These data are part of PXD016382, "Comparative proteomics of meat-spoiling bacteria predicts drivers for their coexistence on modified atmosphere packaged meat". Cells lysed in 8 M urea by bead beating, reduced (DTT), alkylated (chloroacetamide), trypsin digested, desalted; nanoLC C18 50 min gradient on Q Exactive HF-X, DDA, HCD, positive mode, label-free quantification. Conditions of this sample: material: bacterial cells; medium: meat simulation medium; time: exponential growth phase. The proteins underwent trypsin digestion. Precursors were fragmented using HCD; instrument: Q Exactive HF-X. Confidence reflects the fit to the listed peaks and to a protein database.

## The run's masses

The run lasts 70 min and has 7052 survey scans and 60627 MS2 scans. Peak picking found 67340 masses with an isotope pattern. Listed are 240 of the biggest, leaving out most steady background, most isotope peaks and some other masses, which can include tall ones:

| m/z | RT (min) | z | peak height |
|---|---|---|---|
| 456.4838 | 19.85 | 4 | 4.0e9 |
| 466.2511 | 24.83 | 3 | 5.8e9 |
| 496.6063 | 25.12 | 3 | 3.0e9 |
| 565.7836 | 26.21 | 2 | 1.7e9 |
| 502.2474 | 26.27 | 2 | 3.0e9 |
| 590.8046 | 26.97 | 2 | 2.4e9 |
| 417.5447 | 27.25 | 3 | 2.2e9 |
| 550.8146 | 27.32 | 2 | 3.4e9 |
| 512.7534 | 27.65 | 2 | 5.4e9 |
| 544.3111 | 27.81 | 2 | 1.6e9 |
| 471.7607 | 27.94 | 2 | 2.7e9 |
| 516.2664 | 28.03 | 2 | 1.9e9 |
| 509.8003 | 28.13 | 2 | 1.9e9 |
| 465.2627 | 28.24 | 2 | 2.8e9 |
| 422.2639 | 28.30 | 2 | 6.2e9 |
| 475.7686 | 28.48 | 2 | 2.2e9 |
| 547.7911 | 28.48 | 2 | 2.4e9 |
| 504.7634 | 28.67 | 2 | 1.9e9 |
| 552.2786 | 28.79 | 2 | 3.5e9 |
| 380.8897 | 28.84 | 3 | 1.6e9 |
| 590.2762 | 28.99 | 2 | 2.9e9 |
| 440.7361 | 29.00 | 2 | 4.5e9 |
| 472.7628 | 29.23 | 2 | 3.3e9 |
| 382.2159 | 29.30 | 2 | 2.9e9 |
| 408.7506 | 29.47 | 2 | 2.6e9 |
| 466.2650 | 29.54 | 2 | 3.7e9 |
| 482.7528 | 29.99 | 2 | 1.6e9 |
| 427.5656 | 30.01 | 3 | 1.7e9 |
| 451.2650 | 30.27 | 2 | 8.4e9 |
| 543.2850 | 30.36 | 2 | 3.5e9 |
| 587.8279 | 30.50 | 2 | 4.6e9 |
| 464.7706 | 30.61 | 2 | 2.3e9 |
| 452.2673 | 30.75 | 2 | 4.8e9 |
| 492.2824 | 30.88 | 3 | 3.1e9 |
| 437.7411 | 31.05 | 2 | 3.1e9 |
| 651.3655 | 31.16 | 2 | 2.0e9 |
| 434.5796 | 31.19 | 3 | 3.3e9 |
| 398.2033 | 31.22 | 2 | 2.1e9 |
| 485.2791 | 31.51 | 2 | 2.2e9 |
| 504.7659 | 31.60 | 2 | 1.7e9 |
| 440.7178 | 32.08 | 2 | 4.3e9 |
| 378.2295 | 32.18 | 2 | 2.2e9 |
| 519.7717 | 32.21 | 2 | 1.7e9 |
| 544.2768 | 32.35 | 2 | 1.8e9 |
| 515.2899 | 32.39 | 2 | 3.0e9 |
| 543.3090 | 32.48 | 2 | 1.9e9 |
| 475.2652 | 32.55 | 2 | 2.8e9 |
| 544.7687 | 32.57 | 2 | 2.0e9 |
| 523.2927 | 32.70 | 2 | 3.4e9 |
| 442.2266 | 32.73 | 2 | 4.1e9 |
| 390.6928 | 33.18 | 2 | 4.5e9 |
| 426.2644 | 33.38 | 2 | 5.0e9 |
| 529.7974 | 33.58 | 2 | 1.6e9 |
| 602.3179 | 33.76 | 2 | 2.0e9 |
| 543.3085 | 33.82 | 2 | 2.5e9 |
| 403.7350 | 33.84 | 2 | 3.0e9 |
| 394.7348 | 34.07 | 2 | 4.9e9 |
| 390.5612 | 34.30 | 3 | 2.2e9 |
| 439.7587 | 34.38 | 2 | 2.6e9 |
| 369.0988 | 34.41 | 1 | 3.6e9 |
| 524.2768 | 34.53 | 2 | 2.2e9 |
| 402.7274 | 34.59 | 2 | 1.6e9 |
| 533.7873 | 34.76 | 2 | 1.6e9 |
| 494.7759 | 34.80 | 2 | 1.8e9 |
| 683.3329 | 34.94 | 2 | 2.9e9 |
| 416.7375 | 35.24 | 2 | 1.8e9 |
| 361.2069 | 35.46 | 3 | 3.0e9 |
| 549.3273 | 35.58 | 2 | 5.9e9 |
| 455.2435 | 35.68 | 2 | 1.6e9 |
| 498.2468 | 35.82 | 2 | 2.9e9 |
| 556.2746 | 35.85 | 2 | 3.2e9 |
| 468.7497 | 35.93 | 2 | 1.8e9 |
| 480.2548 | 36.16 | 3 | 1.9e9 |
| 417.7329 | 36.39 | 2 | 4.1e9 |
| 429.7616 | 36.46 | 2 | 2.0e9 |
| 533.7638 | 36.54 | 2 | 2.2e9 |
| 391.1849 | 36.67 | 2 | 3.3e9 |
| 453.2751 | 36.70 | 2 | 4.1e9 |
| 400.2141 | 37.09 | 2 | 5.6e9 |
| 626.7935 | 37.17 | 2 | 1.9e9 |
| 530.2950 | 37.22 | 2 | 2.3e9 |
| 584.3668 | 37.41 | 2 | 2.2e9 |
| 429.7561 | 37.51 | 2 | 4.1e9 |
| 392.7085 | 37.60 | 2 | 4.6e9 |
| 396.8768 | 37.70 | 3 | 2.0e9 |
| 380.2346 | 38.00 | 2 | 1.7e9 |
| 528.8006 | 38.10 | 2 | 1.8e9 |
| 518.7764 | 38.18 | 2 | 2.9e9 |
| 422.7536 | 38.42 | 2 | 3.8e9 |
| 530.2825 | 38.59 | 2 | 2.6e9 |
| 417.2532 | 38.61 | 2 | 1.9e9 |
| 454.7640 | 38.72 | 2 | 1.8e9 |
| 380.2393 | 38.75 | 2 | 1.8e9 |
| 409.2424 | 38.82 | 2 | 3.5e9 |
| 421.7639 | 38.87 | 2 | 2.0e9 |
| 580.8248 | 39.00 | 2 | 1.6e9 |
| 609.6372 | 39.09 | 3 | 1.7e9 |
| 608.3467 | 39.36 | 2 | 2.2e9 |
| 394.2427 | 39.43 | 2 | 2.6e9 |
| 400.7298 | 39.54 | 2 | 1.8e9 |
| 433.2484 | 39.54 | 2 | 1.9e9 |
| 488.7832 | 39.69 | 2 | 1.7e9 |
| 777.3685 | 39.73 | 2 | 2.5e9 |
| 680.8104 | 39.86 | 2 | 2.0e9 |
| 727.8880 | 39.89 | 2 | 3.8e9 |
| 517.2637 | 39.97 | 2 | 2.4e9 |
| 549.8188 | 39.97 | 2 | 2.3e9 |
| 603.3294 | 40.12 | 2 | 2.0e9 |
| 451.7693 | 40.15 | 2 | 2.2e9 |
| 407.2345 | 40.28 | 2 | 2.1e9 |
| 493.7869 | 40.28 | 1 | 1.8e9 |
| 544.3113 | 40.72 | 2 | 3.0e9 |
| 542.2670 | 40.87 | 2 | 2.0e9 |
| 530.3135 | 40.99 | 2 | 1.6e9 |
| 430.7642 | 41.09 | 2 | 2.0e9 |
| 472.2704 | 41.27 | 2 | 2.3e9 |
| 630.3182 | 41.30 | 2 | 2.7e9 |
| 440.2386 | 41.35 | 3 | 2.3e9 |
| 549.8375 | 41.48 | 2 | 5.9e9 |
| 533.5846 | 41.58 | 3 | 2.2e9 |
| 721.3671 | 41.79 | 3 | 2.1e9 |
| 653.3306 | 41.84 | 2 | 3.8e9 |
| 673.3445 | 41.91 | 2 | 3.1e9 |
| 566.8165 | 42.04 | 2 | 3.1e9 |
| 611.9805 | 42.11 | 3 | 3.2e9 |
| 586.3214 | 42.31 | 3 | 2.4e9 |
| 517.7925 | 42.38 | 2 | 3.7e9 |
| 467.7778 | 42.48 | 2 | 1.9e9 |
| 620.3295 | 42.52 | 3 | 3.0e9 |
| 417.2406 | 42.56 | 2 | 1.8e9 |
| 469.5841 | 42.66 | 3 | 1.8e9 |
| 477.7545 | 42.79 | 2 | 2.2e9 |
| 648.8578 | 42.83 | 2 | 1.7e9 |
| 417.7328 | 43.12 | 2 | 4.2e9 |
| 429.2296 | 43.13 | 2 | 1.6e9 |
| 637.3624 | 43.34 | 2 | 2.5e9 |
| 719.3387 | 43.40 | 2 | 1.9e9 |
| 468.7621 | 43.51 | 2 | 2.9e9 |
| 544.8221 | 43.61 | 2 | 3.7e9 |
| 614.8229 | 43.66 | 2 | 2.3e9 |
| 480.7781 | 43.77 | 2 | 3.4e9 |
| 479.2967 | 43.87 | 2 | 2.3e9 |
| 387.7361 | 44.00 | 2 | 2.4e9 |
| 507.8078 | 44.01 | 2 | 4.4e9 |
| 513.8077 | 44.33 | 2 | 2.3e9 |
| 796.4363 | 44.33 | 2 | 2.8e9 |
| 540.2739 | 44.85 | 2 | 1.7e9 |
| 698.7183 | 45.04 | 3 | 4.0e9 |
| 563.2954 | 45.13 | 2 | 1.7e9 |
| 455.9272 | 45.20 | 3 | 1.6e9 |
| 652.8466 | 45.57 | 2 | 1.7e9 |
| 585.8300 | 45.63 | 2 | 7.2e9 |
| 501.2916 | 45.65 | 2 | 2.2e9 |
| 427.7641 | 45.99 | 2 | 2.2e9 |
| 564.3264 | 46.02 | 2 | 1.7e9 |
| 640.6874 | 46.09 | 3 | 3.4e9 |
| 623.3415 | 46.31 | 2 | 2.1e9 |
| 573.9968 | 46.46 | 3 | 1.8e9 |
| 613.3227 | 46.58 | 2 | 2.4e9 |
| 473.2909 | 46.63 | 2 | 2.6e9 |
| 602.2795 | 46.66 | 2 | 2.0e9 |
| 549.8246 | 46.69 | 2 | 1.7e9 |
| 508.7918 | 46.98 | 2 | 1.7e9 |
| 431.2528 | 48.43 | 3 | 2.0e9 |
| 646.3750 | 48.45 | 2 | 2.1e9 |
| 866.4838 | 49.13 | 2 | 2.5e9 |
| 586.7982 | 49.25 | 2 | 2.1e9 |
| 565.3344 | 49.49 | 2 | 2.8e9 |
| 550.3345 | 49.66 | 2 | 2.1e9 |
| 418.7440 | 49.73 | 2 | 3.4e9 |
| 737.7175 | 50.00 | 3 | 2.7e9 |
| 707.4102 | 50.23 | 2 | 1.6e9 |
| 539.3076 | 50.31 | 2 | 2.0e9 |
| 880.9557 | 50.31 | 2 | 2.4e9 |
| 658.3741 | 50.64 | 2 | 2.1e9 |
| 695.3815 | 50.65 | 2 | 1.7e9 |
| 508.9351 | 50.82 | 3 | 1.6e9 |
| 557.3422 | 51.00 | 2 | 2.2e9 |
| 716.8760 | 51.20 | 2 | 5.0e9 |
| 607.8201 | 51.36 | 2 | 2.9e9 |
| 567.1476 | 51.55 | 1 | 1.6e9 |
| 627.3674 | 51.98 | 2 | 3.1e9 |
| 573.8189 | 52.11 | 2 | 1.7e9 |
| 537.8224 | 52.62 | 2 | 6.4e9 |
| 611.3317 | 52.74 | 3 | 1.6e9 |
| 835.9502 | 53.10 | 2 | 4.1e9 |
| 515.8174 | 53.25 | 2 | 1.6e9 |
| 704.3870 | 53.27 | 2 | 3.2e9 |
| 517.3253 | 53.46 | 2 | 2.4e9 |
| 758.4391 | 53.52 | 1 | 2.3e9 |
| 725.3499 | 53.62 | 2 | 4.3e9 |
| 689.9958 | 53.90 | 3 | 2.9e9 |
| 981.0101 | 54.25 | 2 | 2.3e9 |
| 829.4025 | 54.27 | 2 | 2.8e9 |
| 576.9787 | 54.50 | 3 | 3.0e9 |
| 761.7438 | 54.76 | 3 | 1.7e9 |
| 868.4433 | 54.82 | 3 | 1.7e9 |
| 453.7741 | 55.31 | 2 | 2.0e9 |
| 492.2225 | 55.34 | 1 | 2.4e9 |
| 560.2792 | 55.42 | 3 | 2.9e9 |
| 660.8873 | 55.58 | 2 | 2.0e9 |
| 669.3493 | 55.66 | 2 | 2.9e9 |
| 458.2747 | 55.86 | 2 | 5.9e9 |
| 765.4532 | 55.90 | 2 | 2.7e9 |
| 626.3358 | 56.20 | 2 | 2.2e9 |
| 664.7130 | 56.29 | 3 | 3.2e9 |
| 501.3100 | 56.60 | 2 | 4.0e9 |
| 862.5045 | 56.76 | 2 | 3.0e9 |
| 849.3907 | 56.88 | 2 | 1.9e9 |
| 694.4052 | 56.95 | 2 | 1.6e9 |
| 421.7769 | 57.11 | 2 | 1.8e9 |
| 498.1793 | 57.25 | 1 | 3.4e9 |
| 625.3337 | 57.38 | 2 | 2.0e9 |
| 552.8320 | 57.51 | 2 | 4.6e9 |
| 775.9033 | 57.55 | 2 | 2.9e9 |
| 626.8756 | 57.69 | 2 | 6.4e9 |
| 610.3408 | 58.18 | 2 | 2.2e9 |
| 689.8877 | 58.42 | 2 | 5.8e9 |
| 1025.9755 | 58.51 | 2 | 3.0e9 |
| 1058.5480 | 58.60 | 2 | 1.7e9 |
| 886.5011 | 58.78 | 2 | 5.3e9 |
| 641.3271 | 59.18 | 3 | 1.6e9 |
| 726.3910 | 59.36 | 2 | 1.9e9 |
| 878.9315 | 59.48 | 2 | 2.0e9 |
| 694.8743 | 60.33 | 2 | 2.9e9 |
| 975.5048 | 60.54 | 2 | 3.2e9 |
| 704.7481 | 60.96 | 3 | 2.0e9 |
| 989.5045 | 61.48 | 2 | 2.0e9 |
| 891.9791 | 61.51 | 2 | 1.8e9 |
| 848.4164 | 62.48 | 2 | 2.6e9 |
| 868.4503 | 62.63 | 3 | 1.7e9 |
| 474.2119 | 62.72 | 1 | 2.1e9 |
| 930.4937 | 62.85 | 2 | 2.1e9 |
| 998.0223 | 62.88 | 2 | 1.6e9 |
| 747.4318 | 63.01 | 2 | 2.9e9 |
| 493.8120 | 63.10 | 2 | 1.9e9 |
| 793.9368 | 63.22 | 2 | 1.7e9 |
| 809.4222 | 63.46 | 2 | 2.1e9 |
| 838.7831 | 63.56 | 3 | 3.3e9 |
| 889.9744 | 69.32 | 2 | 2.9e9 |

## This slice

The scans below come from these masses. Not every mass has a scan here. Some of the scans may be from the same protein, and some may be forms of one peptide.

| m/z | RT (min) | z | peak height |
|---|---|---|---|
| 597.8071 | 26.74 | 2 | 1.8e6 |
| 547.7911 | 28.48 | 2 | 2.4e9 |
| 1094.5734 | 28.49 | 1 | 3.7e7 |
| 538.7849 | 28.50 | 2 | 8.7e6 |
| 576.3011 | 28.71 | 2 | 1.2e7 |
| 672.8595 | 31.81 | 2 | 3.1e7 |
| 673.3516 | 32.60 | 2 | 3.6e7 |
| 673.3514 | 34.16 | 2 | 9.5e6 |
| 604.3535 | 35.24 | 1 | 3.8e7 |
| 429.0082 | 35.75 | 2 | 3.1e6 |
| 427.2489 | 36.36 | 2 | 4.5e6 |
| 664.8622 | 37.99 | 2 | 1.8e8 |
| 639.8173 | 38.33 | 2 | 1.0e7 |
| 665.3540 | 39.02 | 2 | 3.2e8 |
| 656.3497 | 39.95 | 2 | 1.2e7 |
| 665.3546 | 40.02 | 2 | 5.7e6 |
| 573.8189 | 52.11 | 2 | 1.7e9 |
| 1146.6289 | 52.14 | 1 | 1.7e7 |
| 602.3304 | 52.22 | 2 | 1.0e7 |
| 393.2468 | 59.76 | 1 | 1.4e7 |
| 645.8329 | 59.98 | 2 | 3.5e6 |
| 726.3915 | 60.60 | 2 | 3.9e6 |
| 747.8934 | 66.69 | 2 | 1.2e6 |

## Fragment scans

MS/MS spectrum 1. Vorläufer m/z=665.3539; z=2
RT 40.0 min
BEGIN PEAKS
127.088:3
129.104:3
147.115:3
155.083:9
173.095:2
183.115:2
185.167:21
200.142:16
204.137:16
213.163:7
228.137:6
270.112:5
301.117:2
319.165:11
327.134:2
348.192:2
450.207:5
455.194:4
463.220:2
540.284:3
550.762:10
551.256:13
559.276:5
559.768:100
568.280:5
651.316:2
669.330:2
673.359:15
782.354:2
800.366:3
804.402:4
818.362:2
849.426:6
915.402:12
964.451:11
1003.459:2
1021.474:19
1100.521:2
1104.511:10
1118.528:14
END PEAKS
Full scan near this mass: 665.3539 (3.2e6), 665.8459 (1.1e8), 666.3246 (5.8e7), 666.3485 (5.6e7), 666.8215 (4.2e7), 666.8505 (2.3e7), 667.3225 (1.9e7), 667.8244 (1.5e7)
Top hit: LVPGNGQITMN(deam)GK
Assignment confidence: 99%
Protein: Small ribosomal subunit protein uS9 (rpsI, A0AB35FZT5)
What each peak is:
129.10  y1-18
147.12  y1
185.17  a2
204.14  y2
213.16  b2
319.17  y3
450.21  y4
550.76  y11-17^2
551.26  y5
559.28  y11^2
849.43  y8
1003.46  y10-17
1100.52  y11-17

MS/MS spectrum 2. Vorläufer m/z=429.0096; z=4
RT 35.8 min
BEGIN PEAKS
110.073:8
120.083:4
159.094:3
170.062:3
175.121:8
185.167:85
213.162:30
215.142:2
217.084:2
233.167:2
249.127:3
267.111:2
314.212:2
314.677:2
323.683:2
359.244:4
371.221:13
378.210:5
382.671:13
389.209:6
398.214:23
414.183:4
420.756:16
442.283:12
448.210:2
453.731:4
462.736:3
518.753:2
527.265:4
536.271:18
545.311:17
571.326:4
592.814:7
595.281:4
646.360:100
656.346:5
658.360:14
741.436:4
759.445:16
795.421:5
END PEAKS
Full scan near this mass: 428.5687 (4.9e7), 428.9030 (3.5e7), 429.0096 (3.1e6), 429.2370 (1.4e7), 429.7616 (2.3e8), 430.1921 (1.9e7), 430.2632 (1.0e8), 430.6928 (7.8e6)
Top hit: none found

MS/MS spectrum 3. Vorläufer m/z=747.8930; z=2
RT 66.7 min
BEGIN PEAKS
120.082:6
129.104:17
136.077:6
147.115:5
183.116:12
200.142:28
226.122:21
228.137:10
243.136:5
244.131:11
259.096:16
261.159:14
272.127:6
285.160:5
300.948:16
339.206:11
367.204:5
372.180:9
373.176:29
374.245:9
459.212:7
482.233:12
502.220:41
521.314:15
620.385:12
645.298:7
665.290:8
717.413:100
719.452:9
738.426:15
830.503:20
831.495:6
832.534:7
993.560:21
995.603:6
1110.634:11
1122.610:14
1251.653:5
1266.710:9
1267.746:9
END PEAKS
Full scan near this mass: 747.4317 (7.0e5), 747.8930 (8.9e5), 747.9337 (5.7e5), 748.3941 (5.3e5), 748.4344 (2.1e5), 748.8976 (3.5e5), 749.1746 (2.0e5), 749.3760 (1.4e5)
Top hit: (carb)-SIEEYIPFANLR
Assignment confidence: 40%
Other candidates: something unlisted 60%
Protein: Small ribosomal subunit protein uS9 (rpsI, A0AB35FZT5), if the peptide is right
What each peak is:
120.08  imm F
136.08  imm Y
200.14  internal NL-28
226.12  b2-18
228.14  internal NL
243.14  internal IE
244.13  b2
259.10  internal EE
372.18  internal IEE
373.18  b3
502.22  b4
665.29  b5
717.41  y6
830.50  y7
993.56  y8
1122.61  y9
1251.65  y10

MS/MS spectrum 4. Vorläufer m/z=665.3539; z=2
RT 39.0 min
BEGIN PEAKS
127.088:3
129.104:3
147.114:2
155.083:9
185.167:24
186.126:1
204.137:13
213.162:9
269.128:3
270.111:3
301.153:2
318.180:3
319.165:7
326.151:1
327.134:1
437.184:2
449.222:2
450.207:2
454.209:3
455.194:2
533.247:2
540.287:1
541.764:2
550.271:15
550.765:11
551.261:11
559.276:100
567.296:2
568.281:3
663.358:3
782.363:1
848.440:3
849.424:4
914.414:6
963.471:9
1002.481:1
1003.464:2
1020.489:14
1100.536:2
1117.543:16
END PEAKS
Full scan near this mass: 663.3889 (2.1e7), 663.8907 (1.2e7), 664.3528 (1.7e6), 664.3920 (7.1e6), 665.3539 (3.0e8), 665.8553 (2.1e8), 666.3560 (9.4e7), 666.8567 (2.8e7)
Same precursor as scan 1. A modification may sit on another residue here, which would move the fragments between the two sites. Shared peaks include that scan's b2, y1, y2 and y11^2.
Top hit: LVPGN(deam)GQITMNGK
Assignment confidence: 80%
Other candidates: LVPGNGQITMN(deam)GK 15%
Protein: Small ribosomal subunit protein uS9 (rpsI, A0AB35FZT5)
What each peak is (best match):
127.09  internal PG-28
129.10  y1-18
147.11  y1
155.08  internal PG
185.17  a2
186.13  y2-18
204.14  y2
213.16  b2
270.11  internal PGN(deam)
301.15  y3-17
318.18  y3
327.13  internal PGN(deam)G
449.22  y4
455.19  internal PGN(deam)GQ
533.25  y5-17
550.27  y5
550.77  y11-17^2
551.26  y11-17^2 13C
559.28  y11^2
568.28  internal PGN(deam)GQI
663.36  y6
848.44  y8
963.47  y9
1002.48  y10-18
1003.46  y10-17
1020.49  y10
1117.54  y11

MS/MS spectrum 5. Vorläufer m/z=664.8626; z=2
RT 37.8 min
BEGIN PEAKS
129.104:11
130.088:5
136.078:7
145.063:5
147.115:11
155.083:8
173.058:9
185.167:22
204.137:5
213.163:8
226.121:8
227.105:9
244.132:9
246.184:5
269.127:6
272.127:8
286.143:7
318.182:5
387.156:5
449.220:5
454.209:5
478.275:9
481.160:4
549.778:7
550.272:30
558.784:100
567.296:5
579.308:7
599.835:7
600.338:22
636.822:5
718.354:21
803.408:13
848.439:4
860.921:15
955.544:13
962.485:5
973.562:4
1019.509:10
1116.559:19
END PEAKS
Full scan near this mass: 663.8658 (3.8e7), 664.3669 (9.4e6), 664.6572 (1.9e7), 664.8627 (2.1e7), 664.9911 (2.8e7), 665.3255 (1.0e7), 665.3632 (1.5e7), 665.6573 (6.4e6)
Against scan 1, the neutral mass is about 0.98 Da lighter. Shared peaks include scan 1's b2, y1 and y2. Shifted by that mass, divided by the ion's charge: scan 1's y3 to 318.18, y4 to 449.22, y5 to 550.27, y8 to 848.44, y11^2 to 558.78.
Top hit: LVPGNGQITMNGK
Assignment confidence: 99%
Protein: Small ribosomal subunit protein uS9 (rpsI, A0AB35FZT5)
What each peak is:
129.10  y1-18
130.09  y1-17
147.12  y1
155.08  internal PG
185.17  a2
204.14  y2
213.16  b2
269.13  internal PGN
318.18  y3
449.22  y4
454.21  internal PGNGQ
549.78  y11-18^2
550.27  y5
558.78  y11^2
567.30  internal PGNGQI
848.44  y8
962.49  y9
1019.51  y10
1116.56  y11

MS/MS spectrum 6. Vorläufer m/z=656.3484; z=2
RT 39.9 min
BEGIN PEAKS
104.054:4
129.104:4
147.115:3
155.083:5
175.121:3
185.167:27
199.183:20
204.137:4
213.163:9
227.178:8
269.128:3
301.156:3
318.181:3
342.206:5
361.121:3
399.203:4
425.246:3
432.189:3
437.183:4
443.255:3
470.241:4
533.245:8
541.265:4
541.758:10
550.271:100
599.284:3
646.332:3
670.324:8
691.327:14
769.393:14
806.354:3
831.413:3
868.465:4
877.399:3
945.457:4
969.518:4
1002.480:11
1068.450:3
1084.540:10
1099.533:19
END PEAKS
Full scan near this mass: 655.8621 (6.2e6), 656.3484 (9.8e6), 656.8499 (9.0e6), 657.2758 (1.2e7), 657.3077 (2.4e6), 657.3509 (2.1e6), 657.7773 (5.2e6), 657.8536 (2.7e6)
Against scan 5, this peptide measures about 17.03 Da lighter. The peaks in common include scan 5's b2, y1 and y2. Shifted by that mass: that scan's y3 to 301.16, y5 to 533.25, y8 to 831.41, y9 to 945.46, y10 to 1002.48.
Top hit: LVPGNGQITMN(-nh3)GK
Assignment confidence: 65%
Other candidates: something unlisted 35%
Protein: Small ribosomal subunit protein uS9 (rpsI, A0AB35FZT5), if the peptide is right
What each peak is:
104.05  imm M
129.10  y1-18
147.12  y1
155.08  internal PG
185.17  a2
204.14  y2
213.16  b2
269.13  internal PGN
301.16  y3
533.25  y5
541.27  y11-18^2
541.76  y11-17^2
550.27  y11^2
646.33  y6
831.41  y8
945.46  y9
1002.48  y10
1099.53  y11

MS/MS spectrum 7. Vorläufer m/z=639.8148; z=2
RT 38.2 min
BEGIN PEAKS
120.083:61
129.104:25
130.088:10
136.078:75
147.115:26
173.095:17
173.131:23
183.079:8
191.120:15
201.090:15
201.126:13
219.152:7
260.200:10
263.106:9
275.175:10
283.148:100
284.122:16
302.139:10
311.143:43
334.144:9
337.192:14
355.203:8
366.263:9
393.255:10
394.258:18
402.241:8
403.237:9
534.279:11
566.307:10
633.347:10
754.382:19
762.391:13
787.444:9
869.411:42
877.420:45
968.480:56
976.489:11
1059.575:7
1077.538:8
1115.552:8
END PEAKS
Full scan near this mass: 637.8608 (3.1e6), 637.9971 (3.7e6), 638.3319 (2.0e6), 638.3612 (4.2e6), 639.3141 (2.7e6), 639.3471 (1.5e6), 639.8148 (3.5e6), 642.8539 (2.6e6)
Top hit: YFVDSTYQGAK
Assignment confidence: 99%
Protein: MerR family transcriptional regulator (KII88_04645, A0AB35FZS9)
What each peak is:
120.08  imm F
129.10  y1-18
130.09  y1-17
136.08  imm Y
147.12  y1
201.13  y2-17
275.18  y3
283.15  a2
302.14  internal VDS
311.14  b2
403.24  y4
566.31  y5
754.38  y7
869.41  y8
968.48  y9
1115.55  y10

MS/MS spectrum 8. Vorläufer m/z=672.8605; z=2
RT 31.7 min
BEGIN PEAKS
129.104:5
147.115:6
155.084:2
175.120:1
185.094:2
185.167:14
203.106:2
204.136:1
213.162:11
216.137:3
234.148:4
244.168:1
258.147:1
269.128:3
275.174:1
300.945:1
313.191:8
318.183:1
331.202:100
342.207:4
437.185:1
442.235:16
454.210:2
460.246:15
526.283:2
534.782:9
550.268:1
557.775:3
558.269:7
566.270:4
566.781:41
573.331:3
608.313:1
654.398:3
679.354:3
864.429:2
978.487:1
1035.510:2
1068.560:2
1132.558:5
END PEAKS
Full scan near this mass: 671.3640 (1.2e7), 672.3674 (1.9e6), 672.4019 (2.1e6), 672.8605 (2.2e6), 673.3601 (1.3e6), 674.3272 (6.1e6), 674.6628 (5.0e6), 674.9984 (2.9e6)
Against scan 5, the neutral mass is about 16.00 Da heavier. Recurring here: that scan's b2, y1, y2 and y3. Shifted by that mass: that scan's y5 to 566.27, y8 to 864.43, y9 to 978.49, y10 to 1035.51, y11 to 1132.56.
Top hit: LVPGNGQITM(ox)NGK
Assignment confidence: 99%
Protein: Small ribosomal subunit protein uS9 (rpsI, A0AB35FZT5)
What each peak is:
129.10  y1-18
147.12  y1
185.17  a2
204.14  y2
213.16  b2
269.13  internal PGN
318.18  y3
454.21  internal PGNGQ
534.78  y11-64^2
557.78  y11-18^2
558.27  y11-17^2
566.27  y5
566.78  y11^2
679.35  y6
864.43  y8
978.49  y9
1035.51  y10
1068.56  y11-64
1132.56  y11

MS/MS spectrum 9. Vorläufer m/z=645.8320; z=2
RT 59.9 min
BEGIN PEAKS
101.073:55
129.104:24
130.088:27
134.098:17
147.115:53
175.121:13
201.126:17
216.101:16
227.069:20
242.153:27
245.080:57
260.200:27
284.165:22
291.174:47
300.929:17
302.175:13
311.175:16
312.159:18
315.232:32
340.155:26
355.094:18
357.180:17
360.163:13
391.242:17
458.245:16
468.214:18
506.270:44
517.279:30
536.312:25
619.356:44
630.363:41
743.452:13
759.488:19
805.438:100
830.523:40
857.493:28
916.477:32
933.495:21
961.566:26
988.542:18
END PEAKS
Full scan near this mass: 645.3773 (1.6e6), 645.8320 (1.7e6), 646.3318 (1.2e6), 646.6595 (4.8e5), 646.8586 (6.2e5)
Top hit: EDLQWLDMIK
Assignment confidence: 99%
Protein: MerR family transcriptional regulator (KII88_04645, A0AB35FZS9)
What each peak is:
101.07  imm Q
129.10  y1-18
130.09  y1-17
147.12  y1
227.07  b2-18
242.15  internal LQ
245.08  b2
260.20  y2
340.16  b3-18
357.18  internal DLQ
360.16  internal LDM
391.24  y3
458.25  y7-18^2
468.21  b4-18
506.27  y4
619.36  y5
805.44  y6
916.48  y7-17
933.50  y7
Probably mixed in: STLMNIIGGLDR, charge 2, m/z 645.36; its peaks: y1 175.12, b3 302.18, y5 517.28, y6 630.36, y7 743.45, y8 857.49, y9 988.54

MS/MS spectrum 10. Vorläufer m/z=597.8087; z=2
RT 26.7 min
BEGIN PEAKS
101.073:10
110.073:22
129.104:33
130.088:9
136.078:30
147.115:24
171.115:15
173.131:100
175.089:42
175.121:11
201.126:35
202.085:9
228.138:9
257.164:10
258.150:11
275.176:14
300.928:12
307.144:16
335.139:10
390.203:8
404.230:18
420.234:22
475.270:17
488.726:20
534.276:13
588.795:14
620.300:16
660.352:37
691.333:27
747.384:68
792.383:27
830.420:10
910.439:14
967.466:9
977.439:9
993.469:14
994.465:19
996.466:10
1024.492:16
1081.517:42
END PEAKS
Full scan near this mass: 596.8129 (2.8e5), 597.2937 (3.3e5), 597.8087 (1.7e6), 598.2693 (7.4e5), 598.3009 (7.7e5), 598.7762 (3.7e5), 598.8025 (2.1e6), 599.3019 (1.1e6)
Top hit: IGGGYSGQAGATR
Assignment confidence: 90%
Protein: Small ribosomal subunit protein uS9 (rpsI, A0AB35FZT5)
What each peak is:
101.07  imm Q
136.08  imm Y
171.12  b2
175.12  y1
228.14  b3
335.14  internal GGGY
404.23  y4
475.27  y5
588.80  precursor-18^2
660.35  y7
747.38  y8
967.47  y10
1024.49  y11
1081.52  y12

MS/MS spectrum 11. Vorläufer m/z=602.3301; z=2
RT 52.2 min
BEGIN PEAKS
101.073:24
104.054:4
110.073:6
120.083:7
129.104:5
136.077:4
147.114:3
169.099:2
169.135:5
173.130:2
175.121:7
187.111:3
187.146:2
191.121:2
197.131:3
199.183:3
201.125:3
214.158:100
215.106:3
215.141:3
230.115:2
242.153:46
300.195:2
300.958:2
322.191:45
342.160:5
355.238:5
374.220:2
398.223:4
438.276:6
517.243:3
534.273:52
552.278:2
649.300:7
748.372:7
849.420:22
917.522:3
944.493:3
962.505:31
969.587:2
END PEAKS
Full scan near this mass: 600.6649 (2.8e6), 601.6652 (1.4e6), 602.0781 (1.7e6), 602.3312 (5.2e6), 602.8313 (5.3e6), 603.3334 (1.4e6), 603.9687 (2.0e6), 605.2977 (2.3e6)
Top hit: (cam)-ALLTVDPDFR
Assignment confidence: 70%
Other candidates: something unlisted 30%
Protein: Small ribosomal subunit protein uS9 (rpsI, A0AB35FZT5), if the peptide is right
What each peak is:
101.07  a1
120.08  imm F
173.13  internal TV-28
175.12  y1
187.11  internal VD-28
187.15  internal LT-28
197.13  internal LT-18
201.13  internal TV
214.16  a2
215.11  internal VD
215.14  internal LT
242.15  b2
322.19  y2
355.24  b3
438.28  b4-18
517.24  y4-17
534.27  y4
649.30  y5
748.37  y6
849.42  y7
944.49  y8-18
962.51  y8

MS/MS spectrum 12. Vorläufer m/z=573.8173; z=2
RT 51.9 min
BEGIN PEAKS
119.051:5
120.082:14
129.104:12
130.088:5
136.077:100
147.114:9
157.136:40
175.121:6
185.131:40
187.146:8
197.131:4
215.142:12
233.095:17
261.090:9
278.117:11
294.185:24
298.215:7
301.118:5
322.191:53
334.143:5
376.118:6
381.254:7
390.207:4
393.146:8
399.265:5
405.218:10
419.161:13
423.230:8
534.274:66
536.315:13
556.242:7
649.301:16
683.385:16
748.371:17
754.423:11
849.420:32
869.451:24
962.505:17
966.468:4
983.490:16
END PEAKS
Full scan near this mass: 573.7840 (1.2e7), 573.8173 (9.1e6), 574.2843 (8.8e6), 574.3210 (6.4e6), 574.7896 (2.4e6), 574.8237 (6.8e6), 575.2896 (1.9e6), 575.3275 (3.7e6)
Top hit: ALLTVDPDFR
Assignment confidence: 99%
Protein: Small ribosomal subunit protein uS9 (rpsI, A0AB35FZT5)
What each peak is:
120.08  imm F
157.14  a2
175.12  y1
185.13  b2
187.15  internal LT-28
197.13  internal LT-18
215.14  internal LT
298.22  b3
322.19  y2
381.25  b4-18
399.27  b4
534.27  y4
649.30  y5
748.37  y6
849.42  y7
962.51  y8
Probably mixed in: YNDAFLEFK, charge 2, m/z 573.78; its peaks: y1 147.11, b2 278.12, y2 294.19, b3 393.15, y3 423.23, y4 536.32, y5 683.39, y6 754.42, y7 869.45, y8 983.49

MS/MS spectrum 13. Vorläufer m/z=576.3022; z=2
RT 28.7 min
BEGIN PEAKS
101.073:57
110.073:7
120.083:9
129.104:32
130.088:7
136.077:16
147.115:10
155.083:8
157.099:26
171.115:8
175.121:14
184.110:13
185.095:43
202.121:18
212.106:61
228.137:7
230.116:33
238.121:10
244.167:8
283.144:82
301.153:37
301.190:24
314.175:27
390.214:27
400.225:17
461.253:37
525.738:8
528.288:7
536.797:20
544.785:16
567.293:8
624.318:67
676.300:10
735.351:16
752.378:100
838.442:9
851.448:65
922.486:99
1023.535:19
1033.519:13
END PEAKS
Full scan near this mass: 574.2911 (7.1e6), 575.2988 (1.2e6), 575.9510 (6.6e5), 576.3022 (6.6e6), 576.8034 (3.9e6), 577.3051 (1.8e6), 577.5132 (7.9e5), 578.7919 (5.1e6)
Top hit: (cam)-ATAVQYAGTGR
Assignment confidence: 90%
Protein: Small ribosomal subunit protein uS9 (rpsI, A0AB35FZT5)
What each peak is:
101.07  a1
136.08  imm Y
171.12  internal AV
175.12  y1
202.12  a2
212.11  b2-18
228.14  internal VQ
230.12  b2
283.14  b3-18
301.15  b3
390.21  y4
400.23  b4
461.25  y5
528.29  b5
567.29  precursor-18^2
624.32  y6
735.35  y7-17
752.38  y7
851.45  y8
922.49  y9
1023.54  y10

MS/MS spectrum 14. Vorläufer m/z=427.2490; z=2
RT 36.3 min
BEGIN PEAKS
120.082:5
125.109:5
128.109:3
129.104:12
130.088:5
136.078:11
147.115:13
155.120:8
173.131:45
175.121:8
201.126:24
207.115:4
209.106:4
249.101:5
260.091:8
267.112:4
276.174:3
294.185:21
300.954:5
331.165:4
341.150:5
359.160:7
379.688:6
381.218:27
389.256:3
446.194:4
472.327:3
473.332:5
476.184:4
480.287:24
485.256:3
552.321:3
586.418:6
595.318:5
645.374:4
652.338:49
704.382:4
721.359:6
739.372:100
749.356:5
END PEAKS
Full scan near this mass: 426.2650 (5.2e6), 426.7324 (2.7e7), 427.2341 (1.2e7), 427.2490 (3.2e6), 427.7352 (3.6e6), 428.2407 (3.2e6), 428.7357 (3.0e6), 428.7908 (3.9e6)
Top hit: ISTYTLR
Assignment confidence: 45%
Other candidates: something unlisted 55%
Protein: MerR family transcriptional regulator (KII88_04645, A0AB35FZS9), if the peptide is right
What each peak is:
136.08  imm Y
173.13  a2
175.12  y1
201.13  b2
389.26  y3
552.32  y4

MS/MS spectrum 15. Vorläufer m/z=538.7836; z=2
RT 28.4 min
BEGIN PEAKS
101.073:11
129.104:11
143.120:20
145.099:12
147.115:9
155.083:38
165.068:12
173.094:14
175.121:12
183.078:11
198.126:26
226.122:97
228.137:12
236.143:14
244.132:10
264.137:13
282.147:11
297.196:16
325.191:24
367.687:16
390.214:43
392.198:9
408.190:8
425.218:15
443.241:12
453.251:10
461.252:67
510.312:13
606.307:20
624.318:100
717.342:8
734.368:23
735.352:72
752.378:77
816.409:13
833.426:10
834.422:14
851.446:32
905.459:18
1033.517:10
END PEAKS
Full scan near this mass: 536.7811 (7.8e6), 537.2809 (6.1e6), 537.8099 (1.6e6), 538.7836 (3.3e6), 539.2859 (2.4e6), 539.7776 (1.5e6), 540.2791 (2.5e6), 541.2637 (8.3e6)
Top hit: unassigned

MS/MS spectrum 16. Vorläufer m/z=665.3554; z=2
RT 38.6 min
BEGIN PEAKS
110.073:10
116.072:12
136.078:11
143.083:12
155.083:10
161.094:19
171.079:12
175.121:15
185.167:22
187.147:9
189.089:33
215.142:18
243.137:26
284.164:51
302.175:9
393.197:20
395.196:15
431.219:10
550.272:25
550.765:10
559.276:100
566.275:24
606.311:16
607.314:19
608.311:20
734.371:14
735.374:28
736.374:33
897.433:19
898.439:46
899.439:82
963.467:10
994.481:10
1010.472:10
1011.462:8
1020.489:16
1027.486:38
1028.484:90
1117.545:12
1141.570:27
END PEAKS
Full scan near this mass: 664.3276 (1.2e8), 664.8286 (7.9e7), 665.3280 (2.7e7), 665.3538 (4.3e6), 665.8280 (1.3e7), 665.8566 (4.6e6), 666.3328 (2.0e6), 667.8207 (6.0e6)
Compared with scan 5, the neutral mass is about 0.99 Da heavier. Recurring here: scan 5's y5. Moved by the same mass, divided by the ion's charge: scan 5's y9 to 963.47, y10 to 1020.49, y11 to 1117.55, y11^2 to 559.28.
Top hit: LVPGN(deam)GQITMNGK
Assignment confidence: 75%
Other candidates: something unlisted 25%
Protein: Small ribosomal subunit protein uS9 (rpsI, A0AB35FZT5), if the peptide is right
What each peak is:
185.17  a2
550.27  y5
550.77  y11-17^2
559.28  y11^2
963.47  y9
1020.49  y10
1117.55  y11

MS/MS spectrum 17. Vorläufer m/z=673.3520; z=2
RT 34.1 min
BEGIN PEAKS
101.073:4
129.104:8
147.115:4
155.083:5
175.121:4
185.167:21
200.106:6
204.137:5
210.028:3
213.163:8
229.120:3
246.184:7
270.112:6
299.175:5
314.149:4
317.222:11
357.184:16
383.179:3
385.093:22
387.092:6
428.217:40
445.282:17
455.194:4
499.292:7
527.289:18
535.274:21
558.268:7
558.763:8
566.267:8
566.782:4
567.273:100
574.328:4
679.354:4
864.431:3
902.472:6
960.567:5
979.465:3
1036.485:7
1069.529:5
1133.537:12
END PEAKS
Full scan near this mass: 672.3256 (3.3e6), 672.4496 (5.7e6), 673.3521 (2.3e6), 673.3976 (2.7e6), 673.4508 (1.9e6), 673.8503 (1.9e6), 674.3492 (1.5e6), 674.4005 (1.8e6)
Relative to scan 8, the neutral mass is about 0.98 Da heavier. The peaks in common include that scan's b2, y1, y2, y5, y6 and y8. Moved by the same mass, divided by the ion's charge: scan 8's y9 to 979.47, y10 to 1036.49, y11 to 1133.54, y11^2 to 567.27.
Top hit: LVPGN(deam)GQITM(ox)NGK
Assignment confidence: 98%
Protein: Small ribosomal subunit protein uS9 (rpsI, A0AB35FZT5)
What each peak is:
101.07  imm Q
129.10  y1-18
147.12  y1
155.08  internal PG
185.17  a2
204.14  y2
213.16  b2
270.11  internal PGN(deam)
299.18  internal GQI
455.19  internal PGN(deam)GQ
535.27  y11-64^2
558.27  y11-18^2
558.76  y11-17^2
566.27  y5
567.27  y11^2
679.35  y6
864.43  y8
979.47  y9
1036.49  y10
1133.54  y11

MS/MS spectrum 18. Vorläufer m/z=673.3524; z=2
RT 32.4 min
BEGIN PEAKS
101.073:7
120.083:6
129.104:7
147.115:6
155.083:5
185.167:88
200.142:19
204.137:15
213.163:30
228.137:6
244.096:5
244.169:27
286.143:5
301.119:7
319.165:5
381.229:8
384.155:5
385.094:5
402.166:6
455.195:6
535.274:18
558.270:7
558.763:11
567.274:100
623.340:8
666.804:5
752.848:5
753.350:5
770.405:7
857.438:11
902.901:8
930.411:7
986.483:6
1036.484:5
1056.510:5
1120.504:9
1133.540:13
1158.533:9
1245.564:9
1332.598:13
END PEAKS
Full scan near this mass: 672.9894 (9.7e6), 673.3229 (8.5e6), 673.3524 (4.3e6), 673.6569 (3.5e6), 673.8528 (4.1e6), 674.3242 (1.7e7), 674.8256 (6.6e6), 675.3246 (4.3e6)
Same precursor as scan 17, but 2 min earlier. A modification may sit on another residue here, which would move the fragments between the two sites. The peaks in common include that scan's b2, y1, y2, y10, y11 and y11^2.
Top hit: LVPGNGQITM(ox)N(deam)GK
Assignment confidence: 75%
Other candidates: something unlisted 25%
Protein: Small ribosomal subunit protein uS9 (rpsI, A0AB35FZT5), if the peptide is right
What each peak is:
101.07  imm Q
129.10  y1-18
147.12  y1
155.08  internal PG
185.17  a2
204.14  y2
213.16  b2
319.17  y3
535.27  y11-64^2
558.27  y11-18^2
558.76  y11-17^2
567.27  y11^2
1036.48  y10
1133.54  y11

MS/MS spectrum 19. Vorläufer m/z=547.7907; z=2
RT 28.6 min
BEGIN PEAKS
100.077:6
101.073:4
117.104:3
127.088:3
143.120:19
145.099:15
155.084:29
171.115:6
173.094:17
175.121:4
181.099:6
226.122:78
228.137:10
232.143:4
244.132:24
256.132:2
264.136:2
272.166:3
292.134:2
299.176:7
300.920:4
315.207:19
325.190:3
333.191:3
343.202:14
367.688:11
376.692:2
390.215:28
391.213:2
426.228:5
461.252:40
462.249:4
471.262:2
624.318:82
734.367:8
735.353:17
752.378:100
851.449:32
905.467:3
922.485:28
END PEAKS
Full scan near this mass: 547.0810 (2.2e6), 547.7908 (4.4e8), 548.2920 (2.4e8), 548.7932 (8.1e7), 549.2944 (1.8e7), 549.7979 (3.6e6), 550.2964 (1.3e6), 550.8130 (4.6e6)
Against scan 13, the neutral mass is about 57.02 Da lighter. Recurring here: that scan's y1, y4, y5, y6, y7, y8 and y9. Moved by the same mass: scan 13's b2 to 173.09, b3 to 244.13, b4 to 343.20, b5 to 471.26.
Top hit: ATAVQYAGTGR
Assignment confidence: 99%
Protein: Small ribosomal subunit protein uS9 (rpsI, A0AB35FZT5)
What each peak is:
101.07  imm Q
143.12  internal AV-28
145.10  a2
155.08  b2-18
171.12  internal AV
173.09  b2
175.12  y1
226.12  b3-18
228.14  internal VQ
232.14  y2
244.13  b3
264.14  internal QY-28
272.17  internal TAV
292.13  internal QY
299.18  internal AVQ
315.21  a4
325.19  b4-18
333.19  y3
343.20  b4
367.69  y7-18^2
376.69  y7^2
390.22  y4
426.23  y8^2
461.25  y5
471.26  b5
624.32  y6
734.37  y7-18
735.35  y7-17
752.38  y7
851.45  y8
905.47  y9-17
922.49  y9

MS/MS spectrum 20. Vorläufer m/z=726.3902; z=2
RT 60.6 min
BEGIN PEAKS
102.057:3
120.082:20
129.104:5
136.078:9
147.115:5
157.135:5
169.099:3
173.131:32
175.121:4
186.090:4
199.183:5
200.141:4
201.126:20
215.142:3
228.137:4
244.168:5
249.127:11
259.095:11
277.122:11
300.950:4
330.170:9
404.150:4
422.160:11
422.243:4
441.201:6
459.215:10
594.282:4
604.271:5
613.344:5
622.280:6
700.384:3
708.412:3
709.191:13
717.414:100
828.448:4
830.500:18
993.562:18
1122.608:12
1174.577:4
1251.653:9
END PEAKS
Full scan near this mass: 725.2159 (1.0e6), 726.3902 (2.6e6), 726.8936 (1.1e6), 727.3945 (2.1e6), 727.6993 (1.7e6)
Top hit: SIEEYIPFANLR
Assignment confidence: 99%
Protein: Small ribosomal subunit protein uS9 (rpsI, A0AB35FZT5)
What each peak is:
102.06  imm E
120.08  imm F
136.08  imm Y
173.13  a2
175.12  y1
186.09  internal AN
200.14  internal NL-28
201.13  b2
228.14  internal NL
259.10  internal EE
330.17  b3
404.15  internal EEY-18
422.16  internal EEY
441.20  b4-18
459.22  b4
594.28  a5
604.27  b5-18
622.28  b5
700.38  y6-17
717.41  y6
830.50  y7
993.56  y8
1122.61  y9
1251.65  y10

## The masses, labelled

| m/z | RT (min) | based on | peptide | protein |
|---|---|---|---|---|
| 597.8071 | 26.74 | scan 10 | IGGGYSGQAGATR | rpsI |
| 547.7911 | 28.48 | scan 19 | ATAVQYAGTGR | rpsI |
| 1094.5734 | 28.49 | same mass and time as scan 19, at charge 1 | ATAVQYAGTGR | rpsI |
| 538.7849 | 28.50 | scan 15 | no label | - |
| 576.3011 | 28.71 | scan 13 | (cam)-ATAVQYAGTGR | rpsI |
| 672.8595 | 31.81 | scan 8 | LVPGNGQITM(ox)NGK | rpsI |
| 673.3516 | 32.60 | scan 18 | LVPGNGQITM(ox)N(deam)GK (uncertain) | rpsI, if the peptide is right |
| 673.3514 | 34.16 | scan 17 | LVPGN(deam)GQITM(ox)NGK | rpsI |
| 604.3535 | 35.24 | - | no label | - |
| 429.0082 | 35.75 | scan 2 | no label | - |
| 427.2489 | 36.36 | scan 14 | ISTYTLR (only a guess) | MerR family transcriptional regulator (A0AB35FZS9), if the peptide is right |
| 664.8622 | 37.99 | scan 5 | LVPGNGQITMNGK | rpsI |
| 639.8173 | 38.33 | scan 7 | YFVDSTYQGAK | MerR family transcriptional regulator (A0AB35FZS9) |
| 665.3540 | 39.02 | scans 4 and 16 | LVPGN(deam)GQITMNGK (site uncertain) | rpsI |
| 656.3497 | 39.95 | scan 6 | LVPGNGQITMN(-nh3)GK (uncertain) | rpsI, if the peptide is right |
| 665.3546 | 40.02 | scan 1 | LVPGNGQITMN(deam)GK | rpsI |
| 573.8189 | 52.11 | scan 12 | ALLTVDPDFR | rpsI |
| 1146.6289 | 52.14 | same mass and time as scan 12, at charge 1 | ALLTVDPDFR | rpsI |
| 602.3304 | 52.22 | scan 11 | (cam)-ALLTVDPDFR (uncertain) | rpsI, if the peptide is right |
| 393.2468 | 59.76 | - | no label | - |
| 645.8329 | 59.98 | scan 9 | EDLQWLDMIK | MerR family transcriptional regulator (A0AB35FZS9) |
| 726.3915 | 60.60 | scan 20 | SIEEYIPFANLR | rpsI |
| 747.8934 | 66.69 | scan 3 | (carb)-SIEEYIPFANLR (only a guess) | rpsI, if the peptide is right |

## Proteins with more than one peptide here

- Scans 1, 4, 5, 8, 10, 12, 13, 17, 19 and 20: 5 peptides of Small ribosomal subunit protein uS9 (rpsI, A0AB35FZT5). These scans cover residues 2-12, 22-46, 69-81 and 87-96 of its 131 residues. Scans 3, 6, 11, 16 and 18 may belong here too.
- Scans 7 and 9: 2 peptides of MerR family transcriptional regulator (KII88_04645, A0AB35FZS9). These scans cover residues 51-60 and 74-84 of its 125 residues. Scan 14 may belong here too.